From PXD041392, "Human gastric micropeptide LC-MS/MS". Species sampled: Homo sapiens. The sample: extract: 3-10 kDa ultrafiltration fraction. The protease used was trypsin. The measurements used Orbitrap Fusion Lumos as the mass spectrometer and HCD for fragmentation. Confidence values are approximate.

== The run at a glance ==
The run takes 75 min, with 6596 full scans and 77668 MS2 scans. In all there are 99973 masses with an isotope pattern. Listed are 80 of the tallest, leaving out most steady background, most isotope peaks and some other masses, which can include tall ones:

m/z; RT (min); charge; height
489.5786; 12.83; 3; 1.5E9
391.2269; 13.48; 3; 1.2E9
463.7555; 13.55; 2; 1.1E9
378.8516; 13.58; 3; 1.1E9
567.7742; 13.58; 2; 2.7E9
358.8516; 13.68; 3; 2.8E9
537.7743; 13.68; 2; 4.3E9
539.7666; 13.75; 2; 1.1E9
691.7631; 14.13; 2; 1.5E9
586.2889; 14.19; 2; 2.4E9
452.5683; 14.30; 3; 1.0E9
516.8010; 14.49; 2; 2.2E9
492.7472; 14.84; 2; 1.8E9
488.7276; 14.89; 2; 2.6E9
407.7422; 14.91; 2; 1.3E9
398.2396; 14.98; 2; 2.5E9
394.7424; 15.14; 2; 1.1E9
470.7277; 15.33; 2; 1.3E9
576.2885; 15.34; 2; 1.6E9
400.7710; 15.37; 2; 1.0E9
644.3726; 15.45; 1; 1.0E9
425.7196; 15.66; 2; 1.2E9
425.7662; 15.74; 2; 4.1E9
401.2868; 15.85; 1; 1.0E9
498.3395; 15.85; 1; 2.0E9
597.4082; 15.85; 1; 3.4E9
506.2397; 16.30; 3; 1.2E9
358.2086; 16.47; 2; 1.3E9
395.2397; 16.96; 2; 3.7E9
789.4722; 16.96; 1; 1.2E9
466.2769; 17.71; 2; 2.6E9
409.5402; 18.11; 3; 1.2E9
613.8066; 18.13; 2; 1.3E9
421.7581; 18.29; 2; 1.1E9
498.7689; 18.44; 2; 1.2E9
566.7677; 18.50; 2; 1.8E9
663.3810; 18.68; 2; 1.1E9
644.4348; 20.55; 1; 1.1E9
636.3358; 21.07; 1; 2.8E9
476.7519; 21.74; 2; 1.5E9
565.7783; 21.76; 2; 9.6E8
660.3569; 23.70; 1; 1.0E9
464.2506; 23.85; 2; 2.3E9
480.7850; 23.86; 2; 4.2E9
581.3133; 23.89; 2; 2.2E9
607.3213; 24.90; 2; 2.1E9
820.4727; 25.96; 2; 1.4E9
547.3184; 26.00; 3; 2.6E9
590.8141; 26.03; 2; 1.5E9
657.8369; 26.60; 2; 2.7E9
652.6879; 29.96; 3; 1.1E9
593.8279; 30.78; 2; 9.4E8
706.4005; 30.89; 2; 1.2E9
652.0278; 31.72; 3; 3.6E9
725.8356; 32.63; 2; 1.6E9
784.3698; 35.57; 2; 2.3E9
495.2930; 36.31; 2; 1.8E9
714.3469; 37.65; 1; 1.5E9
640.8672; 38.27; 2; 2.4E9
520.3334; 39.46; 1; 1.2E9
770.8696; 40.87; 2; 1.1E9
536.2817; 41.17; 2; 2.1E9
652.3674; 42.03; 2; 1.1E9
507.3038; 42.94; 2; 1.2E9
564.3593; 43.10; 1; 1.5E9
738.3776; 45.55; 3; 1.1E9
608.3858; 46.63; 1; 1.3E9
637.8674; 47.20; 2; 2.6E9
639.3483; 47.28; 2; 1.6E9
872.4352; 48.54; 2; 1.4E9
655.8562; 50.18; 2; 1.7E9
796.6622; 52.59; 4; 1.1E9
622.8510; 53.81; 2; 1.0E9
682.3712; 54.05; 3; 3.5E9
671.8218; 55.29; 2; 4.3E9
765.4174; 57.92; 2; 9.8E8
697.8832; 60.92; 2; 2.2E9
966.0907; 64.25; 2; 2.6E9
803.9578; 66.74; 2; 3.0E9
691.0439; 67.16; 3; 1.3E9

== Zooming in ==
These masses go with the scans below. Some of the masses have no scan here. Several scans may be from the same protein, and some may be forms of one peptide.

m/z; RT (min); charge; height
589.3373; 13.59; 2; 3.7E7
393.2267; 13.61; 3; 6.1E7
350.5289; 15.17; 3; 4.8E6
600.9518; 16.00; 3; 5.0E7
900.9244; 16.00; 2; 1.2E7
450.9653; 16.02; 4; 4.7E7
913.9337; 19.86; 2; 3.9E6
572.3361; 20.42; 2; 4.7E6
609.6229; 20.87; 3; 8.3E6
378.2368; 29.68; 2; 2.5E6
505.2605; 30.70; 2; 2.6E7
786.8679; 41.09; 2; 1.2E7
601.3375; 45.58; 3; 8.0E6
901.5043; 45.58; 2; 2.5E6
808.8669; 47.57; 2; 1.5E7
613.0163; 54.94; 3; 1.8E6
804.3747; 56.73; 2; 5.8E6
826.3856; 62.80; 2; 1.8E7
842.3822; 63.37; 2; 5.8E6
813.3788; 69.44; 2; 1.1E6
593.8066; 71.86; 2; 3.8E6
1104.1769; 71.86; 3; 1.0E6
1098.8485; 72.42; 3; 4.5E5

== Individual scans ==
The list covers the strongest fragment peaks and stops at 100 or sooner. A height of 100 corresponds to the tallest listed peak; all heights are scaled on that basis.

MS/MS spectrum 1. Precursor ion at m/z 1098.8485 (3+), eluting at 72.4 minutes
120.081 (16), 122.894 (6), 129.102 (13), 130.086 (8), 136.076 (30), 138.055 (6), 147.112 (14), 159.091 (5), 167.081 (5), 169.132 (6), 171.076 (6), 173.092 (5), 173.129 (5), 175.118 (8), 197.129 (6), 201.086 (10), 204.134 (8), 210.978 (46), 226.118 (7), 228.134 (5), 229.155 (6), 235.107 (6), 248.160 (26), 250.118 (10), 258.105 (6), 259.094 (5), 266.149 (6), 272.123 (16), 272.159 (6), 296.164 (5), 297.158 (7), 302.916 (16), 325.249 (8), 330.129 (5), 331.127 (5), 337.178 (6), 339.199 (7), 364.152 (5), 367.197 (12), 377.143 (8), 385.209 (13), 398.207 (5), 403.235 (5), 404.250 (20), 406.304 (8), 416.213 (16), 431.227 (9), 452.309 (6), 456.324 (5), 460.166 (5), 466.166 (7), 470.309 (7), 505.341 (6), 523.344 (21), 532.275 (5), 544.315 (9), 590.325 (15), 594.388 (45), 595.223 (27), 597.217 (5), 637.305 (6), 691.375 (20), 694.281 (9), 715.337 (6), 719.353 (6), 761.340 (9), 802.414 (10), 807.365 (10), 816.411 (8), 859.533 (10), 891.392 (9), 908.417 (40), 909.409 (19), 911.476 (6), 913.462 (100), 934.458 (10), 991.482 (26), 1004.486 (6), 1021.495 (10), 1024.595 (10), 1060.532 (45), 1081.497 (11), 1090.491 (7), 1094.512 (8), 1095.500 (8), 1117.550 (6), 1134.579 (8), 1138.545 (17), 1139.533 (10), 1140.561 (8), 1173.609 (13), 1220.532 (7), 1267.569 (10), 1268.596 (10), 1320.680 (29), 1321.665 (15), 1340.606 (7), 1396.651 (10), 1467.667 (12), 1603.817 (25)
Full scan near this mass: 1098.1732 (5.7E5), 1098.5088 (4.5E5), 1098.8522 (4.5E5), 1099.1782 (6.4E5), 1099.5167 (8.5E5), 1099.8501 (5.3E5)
Assignments:
* 147.112 = y1 +K
* 248.160 = y2 +T
* 404.250 = y4 +GV
* 590.325 = y5 +W
* 691.375 = y6 +T
* 934.458 = y8 +NE
* 991.482 = y9 +G
* 1138.545 = y10 +F
* 1467.667 = y13 +AEE
* 171.076 = b2 +[+26.0157]-SG
* 272.123 = b3 +T
* 385.209 = b4 +I
* 532.275 = b5 +F
* 761.340 = b7 +DN
* 908.417 = b8 +F
* 1021.495 = b9 +L
* 1134.579 = b10 +I
* 129.102 = y1-H2O
* 130.086 = y1-NH3
* 802.414 = y7-H2O
* 807.365 = y14-NH3^2
* 367.197 = b4-H2O
* 891.392 = b8-NH3
* 1117.550 = b10-NH3
* 272.159 = internal-GTI
* 330.129 = internal-AEE
* 364.152 = internal-EAY
* 377.143 = internal-FDN
* 460.166 = internal-TNDE
* 120.081 = imm F
* 136.076 = imm Y
* 159.091 = imm W
ID: [+26.0157]-SGTIFDNFLITNDEAYAEEFGNETWGVTK
Reliability: 75%
Close rivals: none in contention
Source protein: Calreticulin (CALR, P27797), if the peptide is right

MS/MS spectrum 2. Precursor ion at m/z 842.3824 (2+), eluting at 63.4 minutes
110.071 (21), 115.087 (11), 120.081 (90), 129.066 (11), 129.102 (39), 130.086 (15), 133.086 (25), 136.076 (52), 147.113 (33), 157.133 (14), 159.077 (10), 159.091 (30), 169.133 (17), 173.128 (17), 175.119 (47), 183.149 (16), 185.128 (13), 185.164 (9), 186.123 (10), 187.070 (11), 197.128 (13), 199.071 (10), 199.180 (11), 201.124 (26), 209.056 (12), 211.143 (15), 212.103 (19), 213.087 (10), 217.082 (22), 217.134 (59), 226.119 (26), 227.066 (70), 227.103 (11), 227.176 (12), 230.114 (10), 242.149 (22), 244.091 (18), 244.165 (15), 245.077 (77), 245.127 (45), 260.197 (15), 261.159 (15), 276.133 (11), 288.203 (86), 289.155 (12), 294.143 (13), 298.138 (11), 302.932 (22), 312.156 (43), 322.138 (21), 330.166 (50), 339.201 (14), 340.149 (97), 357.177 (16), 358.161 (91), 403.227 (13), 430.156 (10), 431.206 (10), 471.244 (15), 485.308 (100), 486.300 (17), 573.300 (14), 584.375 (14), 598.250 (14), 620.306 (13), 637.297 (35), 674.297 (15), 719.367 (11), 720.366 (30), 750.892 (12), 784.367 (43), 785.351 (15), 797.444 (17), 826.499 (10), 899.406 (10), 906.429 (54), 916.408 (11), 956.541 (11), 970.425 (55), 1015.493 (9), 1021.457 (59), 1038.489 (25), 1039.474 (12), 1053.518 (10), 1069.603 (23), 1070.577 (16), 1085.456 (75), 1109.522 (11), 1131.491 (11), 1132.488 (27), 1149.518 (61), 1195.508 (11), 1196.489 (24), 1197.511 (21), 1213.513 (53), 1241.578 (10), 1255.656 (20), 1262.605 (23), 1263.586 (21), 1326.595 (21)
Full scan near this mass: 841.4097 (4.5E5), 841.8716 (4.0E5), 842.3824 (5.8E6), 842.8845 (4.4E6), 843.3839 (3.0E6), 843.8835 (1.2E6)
Assignments:
* 175.119 = y1 +R
* 288.203 = y2 +L
* 403.227 = y3 +D
* 637.297 = y5 +SM[+15.9949]
* 784.367 = y6 +F
* 970.425 = y8 +GE
* 1085.456 = y9 +D
* 1213.513 = y10 +Q
* 1326.595 = y11 +L
* 245.077 = b2 +[+42.0106]-DS
* 358.161 = b3 +L
* 471.244 = b4 +L
* 573.300 = y5-CH4SO
* 720.366 = y6-CH4SO
* 906.429 = y8-CH4SO
* 1021.457 = y9-CH4SO
* 1149.518 = y10-CH4SO
* 1195.508 = y10-H2O
* 1196.489 = y10-NH3
* 598.250 = y10-H2O^2
* 1262.605 = y11-CH4SO
* 227.066 = b2-H2O
* 340.149 = b3-H2O
* 217.082 = a2
* 330.166 = a3
* 357.177 = internal-LQD
* 430.156 = internal-QDGE
* 120.081 = imm F
ID: [+42.0106]-DSLLQDGEFSM[+15.9949]DLR
Reliability: 85%
Close rivals: none in contention
Source protein: Profilin-1 (PFN1, P07737)

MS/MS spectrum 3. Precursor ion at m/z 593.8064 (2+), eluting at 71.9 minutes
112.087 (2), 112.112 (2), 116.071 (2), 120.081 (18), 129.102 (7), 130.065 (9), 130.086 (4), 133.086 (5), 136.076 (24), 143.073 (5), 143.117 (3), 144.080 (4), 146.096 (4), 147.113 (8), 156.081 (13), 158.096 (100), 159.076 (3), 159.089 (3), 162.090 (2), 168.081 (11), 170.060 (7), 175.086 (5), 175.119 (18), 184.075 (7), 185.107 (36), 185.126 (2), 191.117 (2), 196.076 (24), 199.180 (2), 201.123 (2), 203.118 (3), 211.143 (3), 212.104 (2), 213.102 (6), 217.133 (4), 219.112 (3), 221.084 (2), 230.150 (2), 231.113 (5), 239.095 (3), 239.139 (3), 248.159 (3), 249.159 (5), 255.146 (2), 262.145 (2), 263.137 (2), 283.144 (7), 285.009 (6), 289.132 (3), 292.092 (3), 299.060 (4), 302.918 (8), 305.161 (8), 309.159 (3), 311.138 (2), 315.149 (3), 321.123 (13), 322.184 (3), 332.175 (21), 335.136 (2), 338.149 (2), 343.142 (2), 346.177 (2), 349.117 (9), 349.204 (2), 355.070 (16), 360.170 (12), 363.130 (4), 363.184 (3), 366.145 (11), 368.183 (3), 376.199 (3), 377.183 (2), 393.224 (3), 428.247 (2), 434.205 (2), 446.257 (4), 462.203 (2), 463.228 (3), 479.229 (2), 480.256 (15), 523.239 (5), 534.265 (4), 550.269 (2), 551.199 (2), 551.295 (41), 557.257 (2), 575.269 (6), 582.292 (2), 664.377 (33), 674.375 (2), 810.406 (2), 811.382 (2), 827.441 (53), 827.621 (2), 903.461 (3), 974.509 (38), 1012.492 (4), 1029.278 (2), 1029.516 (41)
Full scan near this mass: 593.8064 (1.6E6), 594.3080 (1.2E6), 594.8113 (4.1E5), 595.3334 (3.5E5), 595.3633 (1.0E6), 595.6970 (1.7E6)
Assignments:
* 175.119 = y1 +R
* 322.184 = y2 +F
* 393.224 = y3 +A
* 480.256 = y4 +S
* 551.295 = y5 +A
* 664.377 = y6 +I
* 827.441 = y7 +Y
* 974.509 = y8 +F
* 213.102 = b1 +[+26.0157]-W
* 360.170 = b2 +F
* 1012.492 = b8
* 305.161 = y2-NH3
* 376.199 = y3-NH3
* 463.228 = y4-NH3
* 534.265 = y5-NH3
* 810.406 = y7-NH3
* 185.107 = a1
* 332.175 = a2
* 159.076 = internal-AS
* 185.126 = internal-IA
* 191.117 = internal-AF-CO
* 219.112 = internal-AF
* 283.144 = internal-FY-CO
* 311.138 = internal-FY
* 377.183 = internal-ASAF
* 112.087 = imm R-NH3
* 120.081 = imm F
* 136.076 = imm Y
* 159.089 = imm W
ID: [+26.0157]-WFYIASAFR
Reliability: 80%
Close rivals: none in contention
Source protein: Alpha-1-acid glycoprotein 1 (ORM1, P02763) (or a close relative), if the peptide is right

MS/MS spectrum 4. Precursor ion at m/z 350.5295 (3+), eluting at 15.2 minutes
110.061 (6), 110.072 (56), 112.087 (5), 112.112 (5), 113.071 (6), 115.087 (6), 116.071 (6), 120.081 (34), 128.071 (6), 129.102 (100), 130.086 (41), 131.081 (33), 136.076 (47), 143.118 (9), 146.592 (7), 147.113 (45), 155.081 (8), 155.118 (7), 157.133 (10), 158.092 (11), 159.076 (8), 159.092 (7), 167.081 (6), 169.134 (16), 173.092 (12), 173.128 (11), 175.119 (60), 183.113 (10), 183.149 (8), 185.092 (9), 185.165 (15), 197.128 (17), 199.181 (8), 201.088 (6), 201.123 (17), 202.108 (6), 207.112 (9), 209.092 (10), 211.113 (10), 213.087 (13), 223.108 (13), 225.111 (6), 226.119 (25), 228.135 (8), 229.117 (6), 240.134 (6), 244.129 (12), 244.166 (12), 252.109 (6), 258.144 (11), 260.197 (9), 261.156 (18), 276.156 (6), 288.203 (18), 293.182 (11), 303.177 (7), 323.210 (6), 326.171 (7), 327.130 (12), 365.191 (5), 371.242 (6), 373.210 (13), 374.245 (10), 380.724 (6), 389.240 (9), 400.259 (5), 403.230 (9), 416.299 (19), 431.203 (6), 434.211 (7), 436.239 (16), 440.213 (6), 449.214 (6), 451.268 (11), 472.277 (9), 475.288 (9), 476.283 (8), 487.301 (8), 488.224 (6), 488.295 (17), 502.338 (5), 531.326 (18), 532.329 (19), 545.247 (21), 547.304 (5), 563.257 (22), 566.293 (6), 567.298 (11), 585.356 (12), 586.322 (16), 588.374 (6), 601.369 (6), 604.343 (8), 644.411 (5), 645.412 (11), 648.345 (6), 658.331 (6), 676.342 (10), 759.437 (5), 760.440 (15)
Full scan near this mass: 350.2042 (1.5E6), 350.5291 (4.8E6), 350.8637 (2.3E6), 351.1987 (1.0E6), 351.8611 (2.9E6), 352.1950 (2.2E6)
Assignments:
* 147.113 = y1 +K
* 261.156 = y2 +N
* 131.081 = y2^2
* 244.166 = y4^2 +LI
* 601.369 = y6 +GG
* 213.087 = b2 +[+26.0157]-EG
* 449.214 = b4 +VH
* 225.111 = b4^2
* 563.257 = b6 +GG
* 676.342 = b7 +L
* 129.102 = y1-H2O
* 130.086 = y1-NH3
* 244.129 = y2-NH3
* 431.203 = b4-H2O
* 488.224 = b5-H2O
* 545.247 = b6-H2O
* 658.331 = b7-H2O
* 128.071 = a1
* 185.092 = a2
* 648.345 = a7
* 228.135 = internal-GGL
* 252.109 = internal-HGG
* 365.191 = internal-HGGL
* 110.072 = imm H
ID: [+26.0157]-EGVHGGLINK
Reliability: 85%
Close rivals: none in contention
Source protein: Profilin-1 (PFN1, P07737)

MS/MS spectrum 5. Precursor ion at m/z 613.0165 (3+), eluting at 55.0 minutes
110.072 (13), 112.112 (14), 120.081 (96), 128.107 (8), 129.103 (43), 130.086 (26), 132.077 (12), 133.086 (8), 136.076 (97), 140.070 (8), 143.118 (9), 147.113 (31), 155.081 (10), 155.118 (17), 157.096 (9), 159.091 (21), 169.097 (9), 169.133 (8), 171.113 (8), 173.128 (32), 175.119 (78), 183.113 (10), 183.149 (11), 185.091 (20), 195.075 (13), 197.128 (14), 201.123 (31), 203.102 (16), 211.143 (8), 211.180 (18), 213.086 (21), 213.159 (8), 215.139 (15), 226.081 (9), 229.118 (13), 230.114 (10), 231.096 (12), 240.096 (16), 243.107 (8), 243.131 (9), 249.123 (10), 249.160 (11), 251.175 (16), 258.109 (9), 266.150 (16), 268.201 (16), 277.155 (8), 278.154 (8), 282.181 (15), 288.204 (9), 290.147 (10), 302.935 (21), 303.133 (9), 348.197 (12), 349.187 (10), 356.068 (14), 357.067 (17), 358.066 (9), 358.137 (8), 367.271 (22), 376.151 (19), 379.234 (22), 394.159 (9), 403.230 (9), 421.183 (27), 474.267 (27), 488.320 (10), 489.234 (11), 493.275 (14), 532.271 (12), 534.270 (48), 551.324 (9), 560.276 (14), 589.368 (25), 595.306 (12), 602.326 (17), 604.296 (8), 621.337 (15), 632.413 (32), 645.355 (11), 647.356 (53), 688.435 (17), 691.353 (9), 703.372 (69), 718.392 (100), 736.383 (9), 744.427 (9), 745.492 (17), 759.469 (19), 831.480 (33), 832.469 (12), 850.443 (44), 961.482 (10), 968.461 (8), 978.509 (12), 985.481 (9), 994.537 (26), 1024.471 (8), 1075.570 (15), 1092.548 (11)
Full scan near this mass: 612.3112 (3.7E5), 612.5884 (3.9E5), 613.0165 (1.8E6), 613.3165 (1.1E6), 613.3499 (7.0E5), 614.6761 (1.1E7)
Assignments:
* 175.119 = y1 +R
* 290.147 = y2 +D
* 403.230 = y3 +L
* 474.267 = y4 +A
* 602.326 = y5 +Q
* 703.372 = y6 +T
* 850.443 = y7 +F
* 978.509 = y8 +Q
* 1092.548 = y9 +N
* 268.201 = b2 +[+26.0157]-LK
* 367.271 = b3 +V
* 632.413 = b6 +PPA
* 745.492 = b7 +I
* 961.482 = y8-NH3
* 251.175 = b2-NH3
* 112.112 = a1
* 266.150 = internal-PPA
* 282.181 = internal-PAI
* 379.234 = internal-PPAI
* 493.275 = internal-PPAIN
* 621.337 = internal-PPAINQ
* 120.081 = imm F
ID: [+26.0157]-LKVPPAINQFTQALDR
Reliability: 85%
Close rivals: none in contention
Source protein: Large ribosomal subunit protein eL8 (RPL7A, P62424)

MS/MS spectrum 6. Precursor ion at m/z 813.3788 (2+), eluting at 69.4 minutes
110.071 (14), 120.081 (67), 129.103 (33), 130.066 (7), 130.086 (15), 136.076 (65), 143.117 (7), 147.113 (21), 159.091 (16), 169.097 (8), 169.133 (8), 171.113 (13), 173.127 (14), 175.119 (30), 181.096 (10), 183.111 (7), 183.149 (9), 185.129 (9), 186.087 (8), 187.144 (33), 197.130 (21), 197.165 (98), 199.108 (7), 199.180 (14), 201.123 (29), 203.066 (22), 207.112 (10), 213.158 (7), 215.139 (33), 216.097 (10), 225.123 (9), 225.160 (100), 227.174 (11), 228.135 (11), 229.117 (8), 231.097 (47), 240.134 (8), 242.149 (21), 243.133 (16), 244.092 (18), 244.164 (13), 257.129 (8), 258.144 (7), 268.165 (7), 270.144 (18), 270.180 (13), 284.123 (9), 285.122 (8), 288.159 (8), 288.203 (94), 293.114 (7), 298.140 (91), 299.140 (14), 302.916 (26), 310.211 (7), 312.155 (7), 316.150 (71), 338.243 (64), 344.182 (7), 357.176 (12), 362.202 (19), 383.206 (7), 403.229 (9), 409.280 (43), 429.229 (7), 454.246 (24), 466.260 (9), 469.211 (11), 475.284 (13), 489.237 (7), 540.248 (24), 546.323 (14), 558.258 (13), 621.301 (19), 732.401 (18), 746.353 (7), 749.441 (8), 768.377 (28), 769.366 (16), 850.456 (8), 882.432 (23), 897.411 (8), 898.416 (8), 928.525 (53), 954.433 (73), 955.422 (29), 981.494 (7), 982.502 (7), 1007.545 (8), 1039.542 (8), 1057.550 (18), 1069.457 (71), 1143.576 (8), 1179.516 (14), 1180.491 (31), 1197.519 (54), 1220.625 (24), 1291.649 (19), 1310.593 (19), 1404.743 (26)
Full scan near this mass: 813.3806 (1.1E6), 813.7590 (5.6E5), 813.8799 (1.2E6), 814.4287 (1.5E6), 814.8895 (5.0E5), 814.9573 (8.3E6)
Compared with scan 2, the neutral mass is about 58.01 Da lighter. Recurring here: that scan's y1, y2 and y3.
Assignments:
* 175.119 = y1 +R
* 288.203 = y2 +L
* 403.229 = y3 +D
* 621.301 = y5 +SM
* 768.377 = y6 +F
* 897.411 = y7 +E
* 954.433 = y8 +G
* 1069.457 = y9 +D
* 1197.519 = y10 +Q
* 1310.593 = y11 +L
* 203.066 = b2 +DS
* 316.150 = b3 +L
* 429.229 = b4 +L
* 469.211 = y8-NH3^2
* 1179.516 = y10-H2O
* 1180.491 = y10-NH3
* 298.140 = b3-H2O
* 357.176 = internal-LQD
* 120.081 = imm F
* 898.416 = y7+i
ID: DSLLQDGEFSMDLR
Reliability: 99%
Close rivals: none in contention
Source protein: Profilin-1 (PFN1, P07737)

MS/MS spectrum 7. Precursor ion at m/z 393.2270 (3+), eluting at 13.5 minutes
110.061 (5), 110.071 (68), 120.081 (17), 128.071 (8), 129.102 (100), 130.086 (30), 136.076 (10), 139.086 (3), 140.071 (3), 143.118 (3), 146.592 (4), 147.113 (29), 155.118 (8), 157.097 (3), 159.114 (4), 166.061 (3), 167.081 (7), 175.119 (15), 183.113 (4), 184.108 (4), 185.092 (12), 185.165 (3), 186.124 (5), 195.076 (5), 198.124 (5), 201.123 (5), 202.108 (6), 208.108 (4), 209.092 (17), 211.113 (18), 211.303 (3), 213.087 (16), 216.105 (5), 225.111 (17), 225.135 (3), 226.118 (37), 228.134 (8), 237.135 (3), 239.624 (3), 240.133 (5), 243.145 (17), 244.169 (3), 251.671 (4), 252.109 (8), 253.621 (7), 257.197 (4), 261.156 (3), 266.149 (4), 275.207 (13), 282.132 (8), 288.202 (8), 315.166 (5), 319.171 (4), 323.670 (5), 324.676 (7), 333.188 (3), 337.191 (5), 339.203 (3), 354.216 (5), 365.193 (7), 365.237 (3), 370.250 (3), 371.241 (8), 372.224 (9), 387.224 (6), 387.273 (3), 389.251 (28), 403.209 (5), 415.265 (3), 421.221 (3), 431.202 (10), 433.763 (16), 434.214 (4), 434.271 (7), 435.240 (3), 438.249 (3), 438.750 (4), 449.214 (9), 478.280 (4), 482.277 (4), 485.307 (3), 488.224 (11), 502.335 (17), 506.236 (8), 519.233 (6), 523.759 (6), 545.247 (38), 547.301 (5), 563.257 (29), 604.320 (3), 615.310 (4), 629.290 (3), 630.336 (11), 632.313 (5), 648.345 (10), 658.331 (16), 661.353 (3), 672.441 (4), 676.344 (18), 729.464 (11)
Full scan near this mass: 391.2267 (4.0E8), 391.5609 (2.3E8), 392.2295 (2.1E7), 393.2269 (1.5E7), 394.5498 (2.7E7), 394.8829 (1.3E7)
Compared with scan 4, the neutral mass is about 128.09 Da heavier. Shared peaks include that scan's b2, b4, b4^2, b6, b7 and y1. Shifted by that mass: that scan's y2 to 389.251 (y3 here), y6 to 729.464 (y7 here).
Assignments:
* 147.113 = y1 +K
* 275.207 = y2 +K
* 389.251 = y3 +N
* 502.335 = y4 +I
* 251.671 = y4^2
* 672.441 = y6 +GL
* 729.464 = y7 +G
* 365.237 = y7^2
* 433.763 = y8^2 +H
* 213.087 = b2 +[+26.0157]-EG
* 449.214 = b4 +VH
* 225.111 = b4^2
* 506.236 = b5 +G
* 253.621 = b5^2
* 563.257 = b6 +G
* 282.132 = b6^2
* 676.344 = b7 +L
* 129.102 = y1-H2O
* 130.086 = y1-NH3
* 257.197 = y2-H2O
* 371.241 = y3-H2O
* 372.224 = y3-NH3
* 485.307 = y4-NH3
* 195.076 = b2-H2O
* 431.202 = b4-H2O
* 216.105 = b4-H2O^2
* 488.224 = b5-H2O
* 545.247 = b6-H2O
* 658.331 = b7-H2O
* 128.071 = a1
* 185.092 = a2
* 421.221 = a4
* 648.345 = a7
* 387.224 = parent-H2O^3
* 157.097 = internal-GV
* 228.134 = internal-IN
* 237.135 = internal-VH
* 243.145 = internal-NK
* 252.109 = internal-HGG
* 365.193 = internal-HGGL
* 110.071 = imm H
ID: [+26.0157]-EGVHGGLINKK
Reliability: 90%
Close rivals: none in contention
Source protein: Profilin-1 (PFN1, P07737)

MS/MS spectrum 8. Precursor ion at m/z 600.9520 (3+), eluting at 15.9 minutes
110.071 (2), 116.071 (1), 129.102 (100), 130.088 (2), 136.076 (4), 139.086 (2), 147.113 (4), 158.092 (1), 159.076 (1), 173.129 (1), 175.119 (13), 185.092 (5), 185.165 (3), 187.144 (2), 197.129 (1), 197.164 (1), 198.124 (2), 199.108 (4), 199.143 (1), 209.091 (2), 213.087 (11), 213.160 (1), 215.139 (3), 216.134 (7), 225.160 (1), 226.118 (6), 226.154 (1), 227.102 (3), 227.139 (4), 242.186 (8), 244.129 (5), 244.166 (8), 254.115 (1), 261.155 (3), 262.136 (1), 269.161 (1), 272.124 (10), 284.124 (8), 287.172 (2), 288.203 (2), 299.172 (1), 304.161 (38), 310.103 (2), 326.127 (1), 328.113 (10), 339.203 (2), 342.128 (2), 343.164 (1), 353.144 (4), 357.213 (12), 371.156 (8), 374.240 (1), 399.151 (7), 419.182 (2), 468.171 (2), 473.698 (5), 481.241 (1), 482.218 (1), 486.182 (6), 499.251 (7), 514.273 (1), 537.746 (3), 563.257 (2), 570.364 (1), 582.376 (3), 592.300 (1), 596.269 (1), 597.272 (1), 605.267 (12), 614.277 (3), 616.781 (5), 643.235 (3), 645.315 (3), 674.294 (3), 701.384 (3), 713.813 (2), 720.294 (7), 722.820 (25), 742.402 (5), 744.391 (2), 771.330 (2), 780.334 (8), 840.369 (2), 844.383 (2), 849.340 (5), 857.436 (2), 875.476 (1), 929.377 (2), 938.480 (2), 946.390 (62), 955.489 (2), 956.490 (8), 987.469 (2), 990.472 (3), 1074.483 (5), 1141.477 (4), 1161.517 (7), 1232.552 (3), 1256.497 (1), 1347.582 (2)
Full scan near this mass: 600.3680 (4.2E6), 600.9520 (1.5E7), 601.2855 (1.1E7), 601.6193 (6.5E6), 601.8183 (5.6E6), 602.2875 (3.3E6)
Assignments:
* 175.119 = y1 +R
* 304.161 = y2 +E
* 605.267 = y4 +WD
* 720.294 = y5 +D
* 849.340 = y6 +E
* 946.390 = y7 +P
* 473.698 = y7^2
* 1074.483 = y8 +K
* 537.746 = y8^2
* 1161.517 = y9 +S
* 1232.552 = y10 +A
* 616.781 = y10^2
* 1347.582 = y11 +D
* 674.294 = y11^2
* 722.820 = y12^2 +P
* 482.218 = y12^3
* 780.334 = y13^2 +D
* 844.383 = y14^2 +K
* 563.257 = y14^3
* 242.186 = b2 +IK
* 357.213 = b3 +D
* 158.092 = y1-NH3
* 713.813 = y12-H2O^2
* 771.330 = y13-H2O^2
* 225.160 = b2-NH3
* 339.203 = b3-H2O
* 159.076 = internal-AS
* 185.092 = internal-DP-CO
* 198.124 = internal-SK-H2O
* 199.108 = internal-PE-CO
* 209.091 = internal-PE-H2O
* 213.087 = internal-DP
* 216.134 = internal-SK
* 226.154 = internal-KP
* 227.102 = internal-PE
* 244.129 = internal-KD
* 269.161 = internal-ASK-H2O
* 284.124 = internal-PDA
* 287.172 = internal-ASK
* 328.113 = internal-DPD
* 342.128 = internal-PED
* 371.156 = internal-PDAS
* 399.151 = internal-DPDA
* 499.251 = internal-PDASK
* 643.235 = internal-PEDWD
ID: IKDPDASKPEDWDER
Reliability: 99%
Close rivals: none in contention
Source protein: Calreticulin (CALR, P27797)

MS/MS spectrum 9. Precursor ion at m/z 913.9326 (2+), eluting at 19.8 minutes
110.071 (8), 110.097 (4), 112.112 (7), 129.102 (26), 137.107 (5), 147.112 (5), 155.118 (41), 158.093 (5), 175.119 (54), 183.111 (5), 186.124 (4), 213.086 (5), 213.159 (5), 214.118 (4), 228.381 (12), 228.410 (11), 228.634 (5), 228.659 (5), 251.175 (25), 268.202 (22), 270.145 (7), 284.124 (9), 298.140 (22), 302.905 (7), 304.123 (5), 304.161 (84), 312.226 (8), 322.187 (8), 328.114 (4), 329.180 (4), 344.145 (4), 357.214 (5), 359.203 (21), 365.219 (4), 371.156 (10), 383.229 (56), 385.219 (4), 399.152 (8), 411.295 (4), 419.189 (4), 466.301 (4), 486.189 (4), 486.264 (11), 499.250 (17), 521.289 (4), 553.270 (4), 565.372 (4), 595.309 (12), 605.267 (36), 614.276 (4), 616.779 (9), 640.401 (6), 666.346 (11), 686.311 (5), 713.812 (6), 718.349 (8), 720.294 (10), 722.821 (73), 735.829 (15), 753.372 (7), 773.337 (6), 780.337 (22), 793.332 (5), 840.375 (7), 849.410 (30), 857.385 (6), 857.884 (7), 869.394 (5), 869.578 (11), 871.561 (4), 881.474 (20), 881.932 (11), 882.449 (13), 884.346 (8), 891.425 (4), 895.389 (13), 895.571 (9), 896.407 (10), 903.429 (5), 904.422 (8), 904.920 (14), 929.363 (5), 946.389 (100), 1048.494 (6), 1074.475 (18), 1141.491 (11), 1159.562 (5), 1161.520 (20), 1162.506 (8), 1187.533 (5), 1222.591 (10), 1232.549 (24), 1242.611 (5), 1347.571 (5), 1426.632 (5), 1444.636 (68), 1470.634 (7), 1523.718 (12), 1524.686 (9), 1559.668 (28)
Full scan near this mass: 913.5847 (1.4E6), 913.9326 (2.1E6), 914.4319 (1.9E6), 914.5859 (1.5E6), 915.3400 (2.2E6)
Relative to scan 8, this peptide measures about 26.02 Da heavier. Shared peaks include scan 8's y7, y8, y9, y10, y10^2, y11, y12^2 and y13^2. Shifted by that mass: scan 8's b2 to 268.202, b3 to 383.229.
Assignments:
* 175.119 = y1 +R
* 304.161 = y2 +E
* 419.189 = y3 +D
* 605.267 = y4 +W
* 720.294 = y5 +D
* 946.389 = y7 +PE
* 1074.475 = y8 +K
* 1161.520 = y9 +S
* 1232.549 = y10 +A
* 616.779 = y10^2
* 1347.571 = y11 +D
* 1444.636 = y12 +P
* 722.821 = y12^2
* 1559.668 = y13 +D
* 780.337 = y13^2
* 268.202 = b2 +[+26.0157]-IK
* 383.229 = b3 +D
* 595.309 = b5 +PD
* 666.346 = b6 +A
* 753.372 = b7 +S
* 881.474 = b8 +K
* 1222.591 = b11 +PED
* 158.093 = y1-NH3
* 929.363 = y7-NH3
* 1426.632 = y12-H2O
* 713.812 = y12-H2O^2
* 251.175 = b2-NH3
* 365.219 = b3-H2O
* 112.112 = a1
* 904.920 = parent-H2O^2
* 213.086 = internal-DP
* 284.124 = internal-PDA
* 328.114 = internal-DPD
* 371.156 = internal-PDAS
* 399.152 = internal-DPDA
* 499.250 = internal-PDASK
ID: [+26.0157]-IKDPDASKPEDWDER
Reliability: 70%
Close rivals: none in contention
Source protein: Calreticulin (CALR, P27797), if the peptide is right

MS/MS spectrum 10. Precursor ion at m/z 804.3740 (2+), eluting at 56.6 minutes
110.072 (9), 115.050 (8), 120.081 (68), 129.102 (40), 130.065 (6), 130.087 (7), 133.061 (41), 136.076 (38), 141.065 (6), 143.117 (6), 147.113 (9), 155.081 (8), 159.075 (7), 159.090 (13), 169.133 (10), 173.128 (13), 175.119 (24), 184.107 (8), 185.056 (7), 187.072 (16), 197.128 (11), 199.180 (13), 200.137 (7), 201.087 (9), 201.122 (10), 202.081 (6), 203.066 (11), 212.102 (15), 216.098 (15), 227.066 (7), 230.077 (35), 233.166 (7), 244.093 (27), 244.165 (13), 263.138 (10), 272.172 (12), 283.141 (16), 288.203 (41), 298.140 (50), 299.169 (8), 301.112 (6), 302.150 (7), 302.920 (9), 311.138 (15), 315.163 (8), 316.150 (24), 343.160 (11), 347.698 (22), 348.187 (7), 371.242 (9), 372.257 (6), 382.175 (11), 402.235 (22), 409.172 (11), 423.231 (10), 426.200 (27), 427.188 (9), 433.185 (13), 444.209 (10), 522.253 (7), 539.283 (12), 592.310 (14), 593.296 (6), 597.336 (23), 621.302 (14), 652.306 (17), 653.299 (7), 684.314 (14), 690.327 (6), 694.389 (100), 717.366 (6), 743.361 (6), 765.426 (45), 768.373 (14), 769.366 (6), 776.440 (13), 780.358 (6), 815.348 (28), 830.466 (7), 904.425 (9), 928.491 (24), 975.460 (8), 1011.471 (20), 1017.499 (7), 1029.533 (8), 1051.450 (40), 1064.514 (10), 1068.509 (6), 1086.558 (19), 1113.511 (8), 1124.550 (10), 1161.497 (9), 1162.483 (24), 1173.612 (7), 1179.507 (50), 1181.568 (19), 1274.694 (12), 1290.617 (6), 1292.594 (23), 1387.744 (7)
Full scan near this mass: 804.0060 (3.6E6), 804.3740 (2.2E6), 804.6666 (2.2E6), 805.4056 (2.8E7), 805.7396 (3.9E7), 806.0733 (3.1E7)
Compared with scan 6, the neutral mass is about 18.01 Da lighter. Shared peaks include that scan's b2, b3, y1, y2, y5 and y6. Shifted by that mass: that scan's y9 to 1051.450, y10 to 1179.507, y11 to 1292.594.
Assignments:
* 175.119 = y1 +R
* 288.203 = y2 +L
* 621.302 = y5 +SMD
* 768.373 = y6 +F
* 1051.450 = y9 +D[-18.0106]GE
* 1179.507 = y10 +Q
* 1292.594 = y11 +L
* 203.066 = b2 +DS
* 316.150 = b3 +L
* 1161.497 = y10-H2O
* 1162.483 = y10-NH3
* 185.056 = b2-H2O
* 298.140 = b3-H2O
* 539.283 = b5-H2O
* 120.081 = imm F
ID: DSLLQD[-18.0106]GEFSMDLR
Reliability: 55%
Close rivals: DSLLQDGE[-18.0106]FSMDLR (prob. 30%)
Source protein: Profilin-1 (PFN1, P07737)

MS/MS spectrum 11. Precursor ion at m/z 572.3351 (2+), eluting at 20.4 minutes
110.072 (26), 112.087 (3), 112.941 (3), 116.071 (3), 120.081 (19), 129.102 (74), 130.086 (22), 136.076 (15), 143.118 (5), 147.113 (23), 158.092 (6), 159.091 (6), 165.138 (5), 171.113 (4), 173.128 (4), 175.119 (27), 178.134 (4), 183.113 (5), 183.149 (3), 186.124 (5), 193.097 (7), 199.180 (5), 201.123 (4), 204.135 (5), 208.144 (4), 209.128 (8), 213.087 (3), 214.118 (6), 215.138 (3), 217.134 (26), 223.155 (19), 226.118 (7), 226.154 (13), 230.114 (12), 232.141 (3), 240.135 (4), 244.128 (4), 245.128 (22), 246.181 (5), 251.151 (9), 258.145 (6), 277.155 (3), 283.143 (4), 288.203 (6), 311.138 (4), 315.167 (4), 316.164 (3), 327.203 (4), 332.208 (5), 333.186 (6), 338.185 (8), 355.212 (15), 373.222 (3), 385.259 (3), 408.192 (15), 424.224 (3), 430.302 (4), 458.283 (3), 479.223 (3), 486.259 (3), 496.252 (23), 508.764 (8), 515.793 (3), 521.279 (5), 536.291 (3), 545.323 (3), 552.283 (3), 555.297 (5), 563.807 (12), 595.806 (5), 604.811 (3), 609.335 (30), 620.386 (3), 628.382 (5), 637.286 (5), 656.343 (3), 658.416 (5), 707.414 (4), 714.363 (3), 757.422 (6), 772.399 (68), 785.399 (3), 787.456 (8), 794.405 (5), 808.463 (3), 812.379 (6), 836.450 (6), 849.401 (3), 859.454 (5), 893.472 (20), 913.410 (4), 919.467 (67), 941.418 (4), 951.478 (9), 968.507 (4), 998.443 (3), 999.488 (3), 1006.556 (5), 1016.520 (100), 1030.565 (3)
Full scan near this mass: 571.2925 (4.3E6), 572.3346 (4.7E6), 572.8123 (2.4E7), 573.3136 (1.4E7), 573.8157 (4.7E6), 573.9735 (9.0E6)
Assignments:
* 147.113 = y1 +K
* 246.181 = y2 +V
* 430.302 = y4 +LA
* 545.323 = y5 +D
* 658.416 = y6 +L
* 787.456 = y7 +E
* 458.283 = y8^2 +K
* 1030.565 = y9 +D
* 515.793 = y9^2
* 486.259 = b4
* 714.363 = b6 +LD
* 129.102 = y1-H2O
* 130.086 = y1-NH3
* 201.123 = a2
ID: LDKELDLAVK
Reliability: 90%
Close rivals: none in contention
Source protein: Tetratricopeptide repeat protein 38 (TTC38, Q5R3I4)

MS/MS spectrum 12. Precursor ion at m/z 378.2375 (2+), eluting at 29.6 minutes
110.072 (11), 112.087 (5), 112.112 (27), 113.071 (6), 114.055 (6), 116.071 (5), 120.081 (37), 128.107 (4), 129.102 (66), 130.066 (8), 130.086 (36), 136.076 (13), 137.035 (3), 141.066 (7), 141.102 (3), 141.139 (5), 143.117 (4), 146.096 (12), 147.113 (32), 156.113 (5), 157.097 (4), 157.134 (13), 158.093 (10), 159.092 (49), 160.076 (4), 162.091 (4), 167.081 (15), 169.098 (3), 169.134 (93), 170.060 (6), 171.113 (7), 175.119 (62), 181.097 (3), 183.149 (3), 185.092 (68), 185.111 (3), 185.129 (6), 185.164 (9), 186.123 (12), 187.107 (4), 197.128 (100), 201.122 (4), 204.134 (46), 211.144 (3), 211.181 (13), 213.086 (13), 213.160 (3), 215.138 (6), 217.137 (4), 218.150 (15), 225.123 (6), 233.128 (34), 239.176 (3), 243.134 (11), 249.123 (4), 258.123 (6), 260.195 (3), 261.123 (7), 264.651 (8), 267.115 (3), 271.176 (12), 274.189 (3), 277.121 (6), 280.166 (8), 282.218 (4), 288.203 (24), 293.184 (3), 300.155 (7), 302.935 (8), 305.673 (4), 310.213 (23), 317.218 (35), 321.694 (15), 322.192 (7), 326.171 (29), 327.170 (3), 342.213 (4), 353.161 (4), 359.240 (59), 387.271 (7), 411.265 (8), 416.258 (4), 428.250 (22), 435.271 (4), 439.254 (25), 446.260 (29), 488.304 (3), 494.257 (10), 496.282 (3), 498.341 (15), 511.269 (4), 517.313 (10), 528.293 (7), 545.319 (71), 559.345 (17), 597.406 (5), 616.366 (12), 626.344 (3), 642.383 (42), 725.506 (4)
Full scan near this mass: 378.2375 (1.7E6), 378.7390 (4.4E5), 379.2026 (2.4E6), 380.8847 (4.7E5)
Assignments:
* 147.113 = y1 +K
* 204.134 = y2 +G
* 317.218 = y3 +L
* 446.260 = y4 +E
* 559.345 = y5 +L
* 616.366 = y6 +G
* 197.128 = b2 +[+26.0157]-LG
* 310.213 = b3 +L
* 439.254 = b4 +E
* 129.102 = y1-H2O
* 130.086 = y1-NH3
* 186.123 = y2-H2O
* 187.107 = y2-NH3
* 428.250 = y4-H2O
* 112.112 = a1
* 169.134 = a2
* 282.218 = a3
* 300.155 = internal-GLE
ID: [+26.0157]-LGLELGK
Reliability: 75%
Close rivals: none in contention
Source protein: Ribose-phosphate pyrophosphokinase 2 (PRPS2, P11908) (or a close relative), if the peptide is right

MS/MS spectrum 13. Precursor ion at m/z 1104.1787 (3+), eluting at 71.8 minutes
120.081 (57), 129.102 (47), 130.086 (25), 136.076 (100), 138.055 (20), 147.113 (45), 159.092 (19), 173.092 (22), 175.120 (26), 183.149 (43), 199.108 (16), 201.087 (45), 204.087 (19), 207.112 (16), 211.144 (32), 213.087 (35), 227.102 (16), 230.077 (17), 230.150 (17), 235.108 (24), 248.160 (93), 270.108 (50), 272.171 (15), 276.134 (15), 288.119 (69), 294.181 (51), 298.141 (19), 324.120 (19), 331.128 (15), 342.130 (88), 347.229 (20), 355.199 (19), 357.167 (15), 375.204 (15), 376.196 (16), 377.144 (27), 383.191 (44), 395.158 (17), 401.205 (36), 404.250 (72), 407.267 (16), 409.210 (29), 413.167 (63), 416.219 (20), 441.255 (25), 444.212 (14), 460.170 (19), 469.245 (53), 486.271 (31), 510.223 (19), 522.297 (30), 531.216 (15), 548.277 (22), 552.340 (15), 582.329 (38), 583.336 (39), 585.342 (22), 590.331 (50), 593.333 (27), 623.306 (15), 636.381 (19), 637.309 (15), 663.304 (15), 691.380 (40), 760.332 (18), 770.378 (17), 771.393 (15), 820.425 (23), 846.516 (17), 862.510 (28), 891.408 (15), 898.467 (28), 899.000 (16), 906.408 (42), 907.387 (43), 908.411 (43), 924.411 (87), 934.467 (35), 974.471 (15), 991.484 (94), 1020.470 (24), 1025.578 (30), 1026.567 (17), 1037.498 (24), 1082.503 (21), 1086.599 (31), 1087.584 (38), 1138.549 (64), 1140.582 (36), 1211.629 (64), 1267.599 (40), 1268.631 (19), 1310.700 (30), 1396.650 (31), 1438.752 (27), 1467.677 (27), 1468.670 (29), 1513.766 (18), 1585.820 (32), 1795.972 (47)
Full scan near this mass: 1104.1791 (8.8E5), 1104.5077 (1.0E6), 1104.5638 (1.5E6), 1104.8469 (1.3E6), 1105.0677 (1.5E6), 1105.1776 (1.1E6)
Assignments:
* 147.113 = y1 +K
* 248.160 = y2 +T
* 347.229 = y3 +V
* 404.250 = y4 +G
* 590.331 = y5 +W
* 691.380 = y6 +T
* 820.425 = y7 +E
* 934.467 = y8 +N
* 991.484 = y9 +G
* 1138.549 = y10 +F
* 1267.599 = y11 +E
* 1396.650 = y12 +E
* 1467.677 = y13 +A
* 288.119 = b3 +[+42.0106]-SGT
* 401.205 = b4 +I
* 548.277 = b5 +F
* 663.304 = b6 +D
* 924.411 = b8 +NF
* 1037.498 = b9 +L
* 129.102 = y1-H2O
* 130.086 = y1-NH3
* 230.150 = y2-H2O
* 974.471 = y9-NH3
* 270.108 = b3-H2O
* 383.191 = b4-H2O
* 906.408 = b8-H2O
* 907.387 = b8-NH3
* 1020.470 = b9-NH3
* 173.092 = internal-EA-CO
* 201.087 = internal-EA
* 207.112 = internal-AY-CO
* 230.077 = internal-DN
* 235.108 = internal-AY
* 331.128 = internal-TND
* 375.204 = internal-NFL
* 377.144 = internal-FDN
* 444.212 = internal-ITND
* 460.170 = internal-TNDE
* 120.081 = imm F
* 136.076 = imm Y
* 159.092 = imm W
* 1468.670 = y13+i
ID: [+42.0106]-SGTIFDNFLITNDEAYAEEFGNETWGVTK
Reliability: 85%
Close rivals: none in contention
Source protein: Calreticulin (CALR, P27797)

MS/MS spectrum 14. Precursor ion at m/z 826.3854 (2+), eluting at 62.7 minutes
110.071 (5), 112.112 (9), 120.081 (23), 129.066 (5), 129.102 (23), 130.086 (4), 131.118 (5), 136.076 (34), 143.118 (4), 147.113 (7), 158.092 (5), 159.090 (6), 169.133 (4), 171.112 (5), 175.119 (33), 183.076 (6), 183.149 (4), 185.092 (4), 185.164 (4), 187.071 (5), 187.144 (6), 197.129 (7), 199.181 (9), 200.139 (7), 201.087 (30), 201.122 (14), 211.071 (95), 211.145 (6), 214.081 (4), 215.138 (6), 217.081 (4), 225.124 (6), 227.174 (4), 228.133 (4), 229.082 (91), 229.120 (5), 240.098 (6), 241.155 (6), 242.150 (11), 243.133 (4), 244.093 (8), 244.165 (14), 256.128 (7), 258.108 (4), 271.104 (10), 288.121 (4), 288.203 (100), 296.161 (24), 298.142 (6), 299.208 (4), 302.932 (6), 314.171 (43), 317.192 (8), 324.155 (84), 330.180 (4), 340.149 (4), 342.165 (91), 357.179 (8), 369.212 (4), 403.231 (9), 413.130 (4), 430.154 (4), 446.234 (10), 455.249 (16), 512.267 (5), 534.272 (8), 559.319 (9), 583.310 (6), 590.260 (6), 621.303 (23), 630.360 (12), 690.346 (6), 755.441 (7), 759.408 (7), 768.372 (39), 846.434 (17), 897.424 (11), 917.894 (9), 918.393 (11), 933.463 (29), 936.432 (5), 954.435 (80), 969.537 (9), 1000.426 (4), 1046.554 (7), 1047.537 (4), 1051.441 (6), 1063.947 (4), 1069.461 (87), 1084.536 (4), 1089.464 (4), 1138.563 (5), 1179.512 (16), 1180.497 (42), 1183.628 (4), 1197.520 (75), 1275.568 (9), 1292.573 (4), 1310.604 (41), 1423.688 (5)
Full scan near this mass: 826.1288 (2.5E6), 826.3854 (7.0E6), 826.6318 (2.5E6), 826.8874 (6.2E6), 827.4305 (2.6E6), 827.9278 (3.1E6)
Compared with scan 6, this peptide measures about 26.01 Da heavier. Shared peaks include that scan's y2, y3, y5, y6, y8, y9, y10 and y11. Shifted by that mass: scan 6's b2 to 229.082, b3 to 342.165, b4 to 455.249.
Assignments:
* 175.119 = y1 +R
* 288.203 = y2 +L
* 403.231 = y3 +D
* 534.272 = y4 +M
* 621.303 = y5 +S
* 768.372 = y6 +F
* 954.435 = y8 +GE
* 1069.461 = y9 +D
* 1197.520 = y10 +Q
* 1310.604 = y11 +L
* 1423.688 = y12 +L
* 229.082 = b2 +[+26.0157]-DS
* 342.165 = b3 +L
* 455.249 = b4 +L
* 583.310 = b5 +Q
* 158.092 = y1-NH3
* 936.432 = y8-H2O
* 1179.512 = y10-H2O
* 1180.497 = y10-NH3
* 590.260 = y10-H2O^2
* 211.071 = b2-H2O
* 324.155 = b3-H2O
* 201.087 = a2
* 314.171 = a3
* 187.071 = internal-GE
* 199.181 = internal-LL-CO
* 201.122 = internal-SL
* 227.174 = internal-LL
* 229.120 = internal-DL
* 242.150 = internal-LQ
* 244.093 = internal-QD
* 357.179 = internal-LQD
* 430.154 = internal-QDGE
* 120.081 = imm F
ID: [+26.0157]-DSLLQDGEFSMDLR
Reliability: 85%
Close rivals: none in contention
Source protein: Profilin-1 (PFN1, P07737)

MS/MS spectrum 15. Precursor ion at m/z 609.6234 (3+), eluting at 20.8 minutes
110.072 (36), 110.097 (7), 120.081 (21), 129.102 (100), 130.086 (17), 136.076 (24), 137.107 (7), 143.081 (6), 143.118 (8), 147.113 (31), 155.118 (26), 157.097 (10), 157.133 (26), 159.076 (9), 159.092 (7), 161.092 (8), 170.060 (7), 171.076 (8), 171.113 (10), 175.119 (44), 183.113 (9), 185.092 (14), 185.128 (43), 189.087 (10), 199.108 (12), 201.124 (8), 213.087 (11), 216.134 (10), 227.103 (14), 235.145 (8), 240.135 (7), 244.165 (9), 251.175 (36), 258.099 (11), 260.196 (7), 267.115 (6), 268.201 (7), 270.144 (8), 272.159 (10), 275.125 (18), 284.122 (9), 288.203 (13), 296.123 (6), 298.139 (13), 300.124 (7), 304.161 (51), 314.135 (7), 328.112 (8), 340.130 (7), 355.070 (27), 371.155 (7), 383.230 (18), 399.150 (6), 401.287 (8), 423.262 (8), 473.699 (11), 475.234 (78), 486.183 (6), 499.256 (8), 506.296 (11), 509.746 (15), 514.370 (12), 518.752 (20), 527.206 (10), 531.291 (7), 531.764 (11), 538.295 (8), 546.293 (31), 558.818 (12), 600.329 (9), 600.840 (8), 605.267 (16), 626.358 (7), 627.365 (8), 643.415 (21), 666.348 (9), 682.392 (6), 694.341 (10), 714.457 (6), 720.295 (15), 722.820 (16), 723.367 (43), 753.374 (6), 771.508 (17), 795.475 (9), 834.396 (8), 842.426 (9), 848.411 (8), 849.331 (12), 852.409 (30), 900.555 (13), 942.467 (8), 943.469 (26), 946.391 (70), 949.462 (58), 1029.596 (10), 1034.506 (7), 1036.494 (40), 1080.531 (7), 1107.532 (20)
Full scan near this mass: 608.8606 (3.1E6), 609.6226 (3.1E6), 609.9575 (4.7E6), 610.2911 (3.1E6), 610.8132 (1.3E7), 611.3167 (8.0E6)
Against scan 8, this peptide measures about 26.01 Da heavier. Shared peaks include scan 8's y1, y2, y4, y5, y6, y7, y7^2 and y12^2. Shifted by that mass: scan 8's b2 to 268.201, b3 to 383.230.
Assignments:
* 175.119 = y1 +R
* 304.161 = y2 +E
* 605.267 = y4 +WD
* 720.295 = y5 +D
* 849.331 = y6 +E
* 946.391 = y7 +P
* 473.699 = y7^2
* 722.820 = y12^2
* 268.201 = b2 +[+26.0157]-IK
* 383.230 = b3 +D
* 666.348 = b6 +PDA
* 753.374 = b7 +S
* 251.175 = b2-NH3
* 183.113 = b3-H2O^2
* 159.092 = imm W
ID: [+26.0157]-IKDPDASKPEDWDER
Reliability: 85%
Close rivals: none in contention
Source protein: Calreticulin (CALR, P27797)

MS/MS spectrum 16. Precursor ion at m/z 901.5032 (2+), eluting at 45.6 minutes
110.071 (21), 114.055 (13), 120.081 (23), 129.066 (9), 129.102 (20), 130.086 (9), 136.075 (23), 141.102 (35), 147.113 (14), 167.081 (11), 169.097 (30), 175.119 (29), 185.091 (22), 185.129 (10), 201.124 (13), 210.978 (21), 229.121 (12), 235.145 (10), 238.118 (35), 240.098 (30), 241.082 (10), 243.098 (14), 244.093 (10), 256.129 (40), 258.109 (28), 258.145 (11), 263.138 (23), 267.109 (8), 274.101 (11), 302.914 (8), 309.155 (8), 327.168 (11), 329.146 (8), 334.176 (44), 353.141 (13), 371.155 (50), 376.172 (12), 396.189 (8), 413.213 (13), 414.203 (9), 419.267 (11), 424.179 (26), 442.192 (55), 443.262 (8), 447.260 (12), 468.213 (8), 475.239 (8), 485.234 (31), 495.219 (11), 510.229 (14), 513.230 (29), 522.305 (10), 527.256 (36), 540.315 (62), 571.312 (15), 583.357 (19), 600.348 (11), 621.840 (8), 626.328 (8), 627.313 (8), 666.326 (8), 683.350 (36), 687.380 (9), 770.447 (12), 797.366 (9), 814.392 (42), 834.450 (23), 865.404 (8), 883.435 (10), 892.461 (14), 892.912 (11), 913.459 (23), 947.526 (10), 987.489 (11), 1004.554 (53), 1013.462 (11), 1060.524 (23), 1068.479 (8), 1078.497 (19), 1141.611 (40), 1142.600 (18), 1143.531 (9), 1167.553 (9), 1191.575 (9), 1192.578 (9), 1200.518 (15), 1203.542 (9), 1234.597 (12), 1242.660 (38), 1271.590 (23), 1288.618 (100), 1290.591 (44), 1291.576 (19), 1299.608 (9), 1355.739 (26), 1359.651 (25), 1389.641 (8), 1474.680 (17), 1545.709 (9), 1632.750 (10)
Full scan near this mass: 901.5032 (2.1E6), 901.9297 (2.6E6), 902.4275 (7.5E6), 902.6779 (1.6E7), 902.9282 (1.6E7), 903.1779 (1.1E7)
Assignments:
* 175.119 = y1 +R
* 600.348 = y6
* 687.380 = y7 +S
* 834.450 = y8 +F
* 947.526 = y9 +I
* 1004.554 = y10 +G
* 1141.611 = y11 +H
* 571.312 = y11^2
* 1242.660 = y12 +T
* 621.840 = y12^2
* 1355.739 = y13 +L
* 770.447 = y15^2 +AI
* 263.138 = b2 +VY
* 334.176 = b3 +A
* 447.260 = b4 +I
* 235.145 = a2
* 419.267 = a4
* 110.071 = imm H
* 120.081 = imm F
* 136.075 = imm Y
ID: VYAILTHGIFSGPAISR
Reliability: 99%
Close rivals: none in contention
Source protein: Ribose-phosphate pyrophosphokinase 2 (PRPS2, P11908) (or a close relative)

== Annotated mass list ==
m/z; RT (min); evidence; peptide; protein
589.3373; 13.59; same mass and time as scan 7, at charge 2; [+26.0157]-EGVHGGLINKK; PFN1
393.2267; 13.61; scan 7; [+26.0157]-EGVHGGLINKK; PFN1
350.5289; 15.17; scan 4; [+26.0157]-EGVHGGLINK; PFN1
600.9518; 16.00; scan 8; IKDPDASKPEDWDER; CALR
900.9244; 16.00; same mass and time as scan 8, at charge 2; IKDPDASKPEDWDER; CALR
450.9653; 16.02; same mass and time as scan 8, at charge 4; IKDPDASKPEDWDER; CALR
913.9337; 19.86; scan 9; [+26.0157]-IKDPDASKPEDWDER (uncertain); CALR, if the peptide is right
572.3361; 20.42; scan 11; LDKELDLAVK; TTC38
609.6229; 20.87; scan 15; [+26.0157]-IKDPDASKPEDWDER; CALR
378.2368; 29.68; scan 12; [+26.0157]-LGLELGK (uncertain); PRPS2 (or a close relative), if the peptide is right
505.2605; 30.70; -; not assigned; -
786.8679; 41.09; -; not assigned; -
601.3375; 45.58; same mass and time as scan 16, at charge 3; VYAILTHGIFSGPAISR; PRPS2 (or a close relative)
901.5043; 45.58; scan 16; VYAILTHGIFSGPAISR; PRPS2 (or a close relative)
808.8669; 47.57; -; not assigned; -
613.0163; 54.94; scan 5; [+26.0157]-LKVPPAINQFTQALDR; RPL7A
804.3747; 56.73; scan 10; DSLLQD[-18.0106]GEFSMDLR (site uncertain); PFN1
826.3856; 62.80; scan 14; [+26.0157]-DSLLQDGEFSMDLR; PFN1
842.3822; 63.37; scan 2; [+42.0106]-DSLLQDGEFSM[+15.9949]DLR; PFN1
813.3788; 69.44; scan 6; DSLLQDGEFSMDLR; PFN1
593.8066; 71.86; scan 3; [+26.0157]-WFYIASAFR (uncertain); ORM1 (or a close relative), if the peptide is right
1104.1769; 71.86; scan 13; [+42.0106]-SGTIFDNFLITNDEAYAEEFGNETWGVTK; CALR
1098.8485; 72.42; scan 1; [+26.0157]-SGTIFDNFLITNDEAYAEEFGNETWGVTK (uncertain); CALR, if the peptide is right

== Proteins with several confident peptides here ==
- Scans 2, 4, 6, 7, 10 and 14: 3 peptides of Profilin-1 (PFN1, P07737). These scans cover residues 76-89 and 117-127 of its 140 residues.
- Scans 8, 13 and 15: 2 peptides of Calreticulin (CALR, P27797). These scans cover residues 208-222 and 323-351 of its 417 residues. Scans 1 and 9 may belong here too.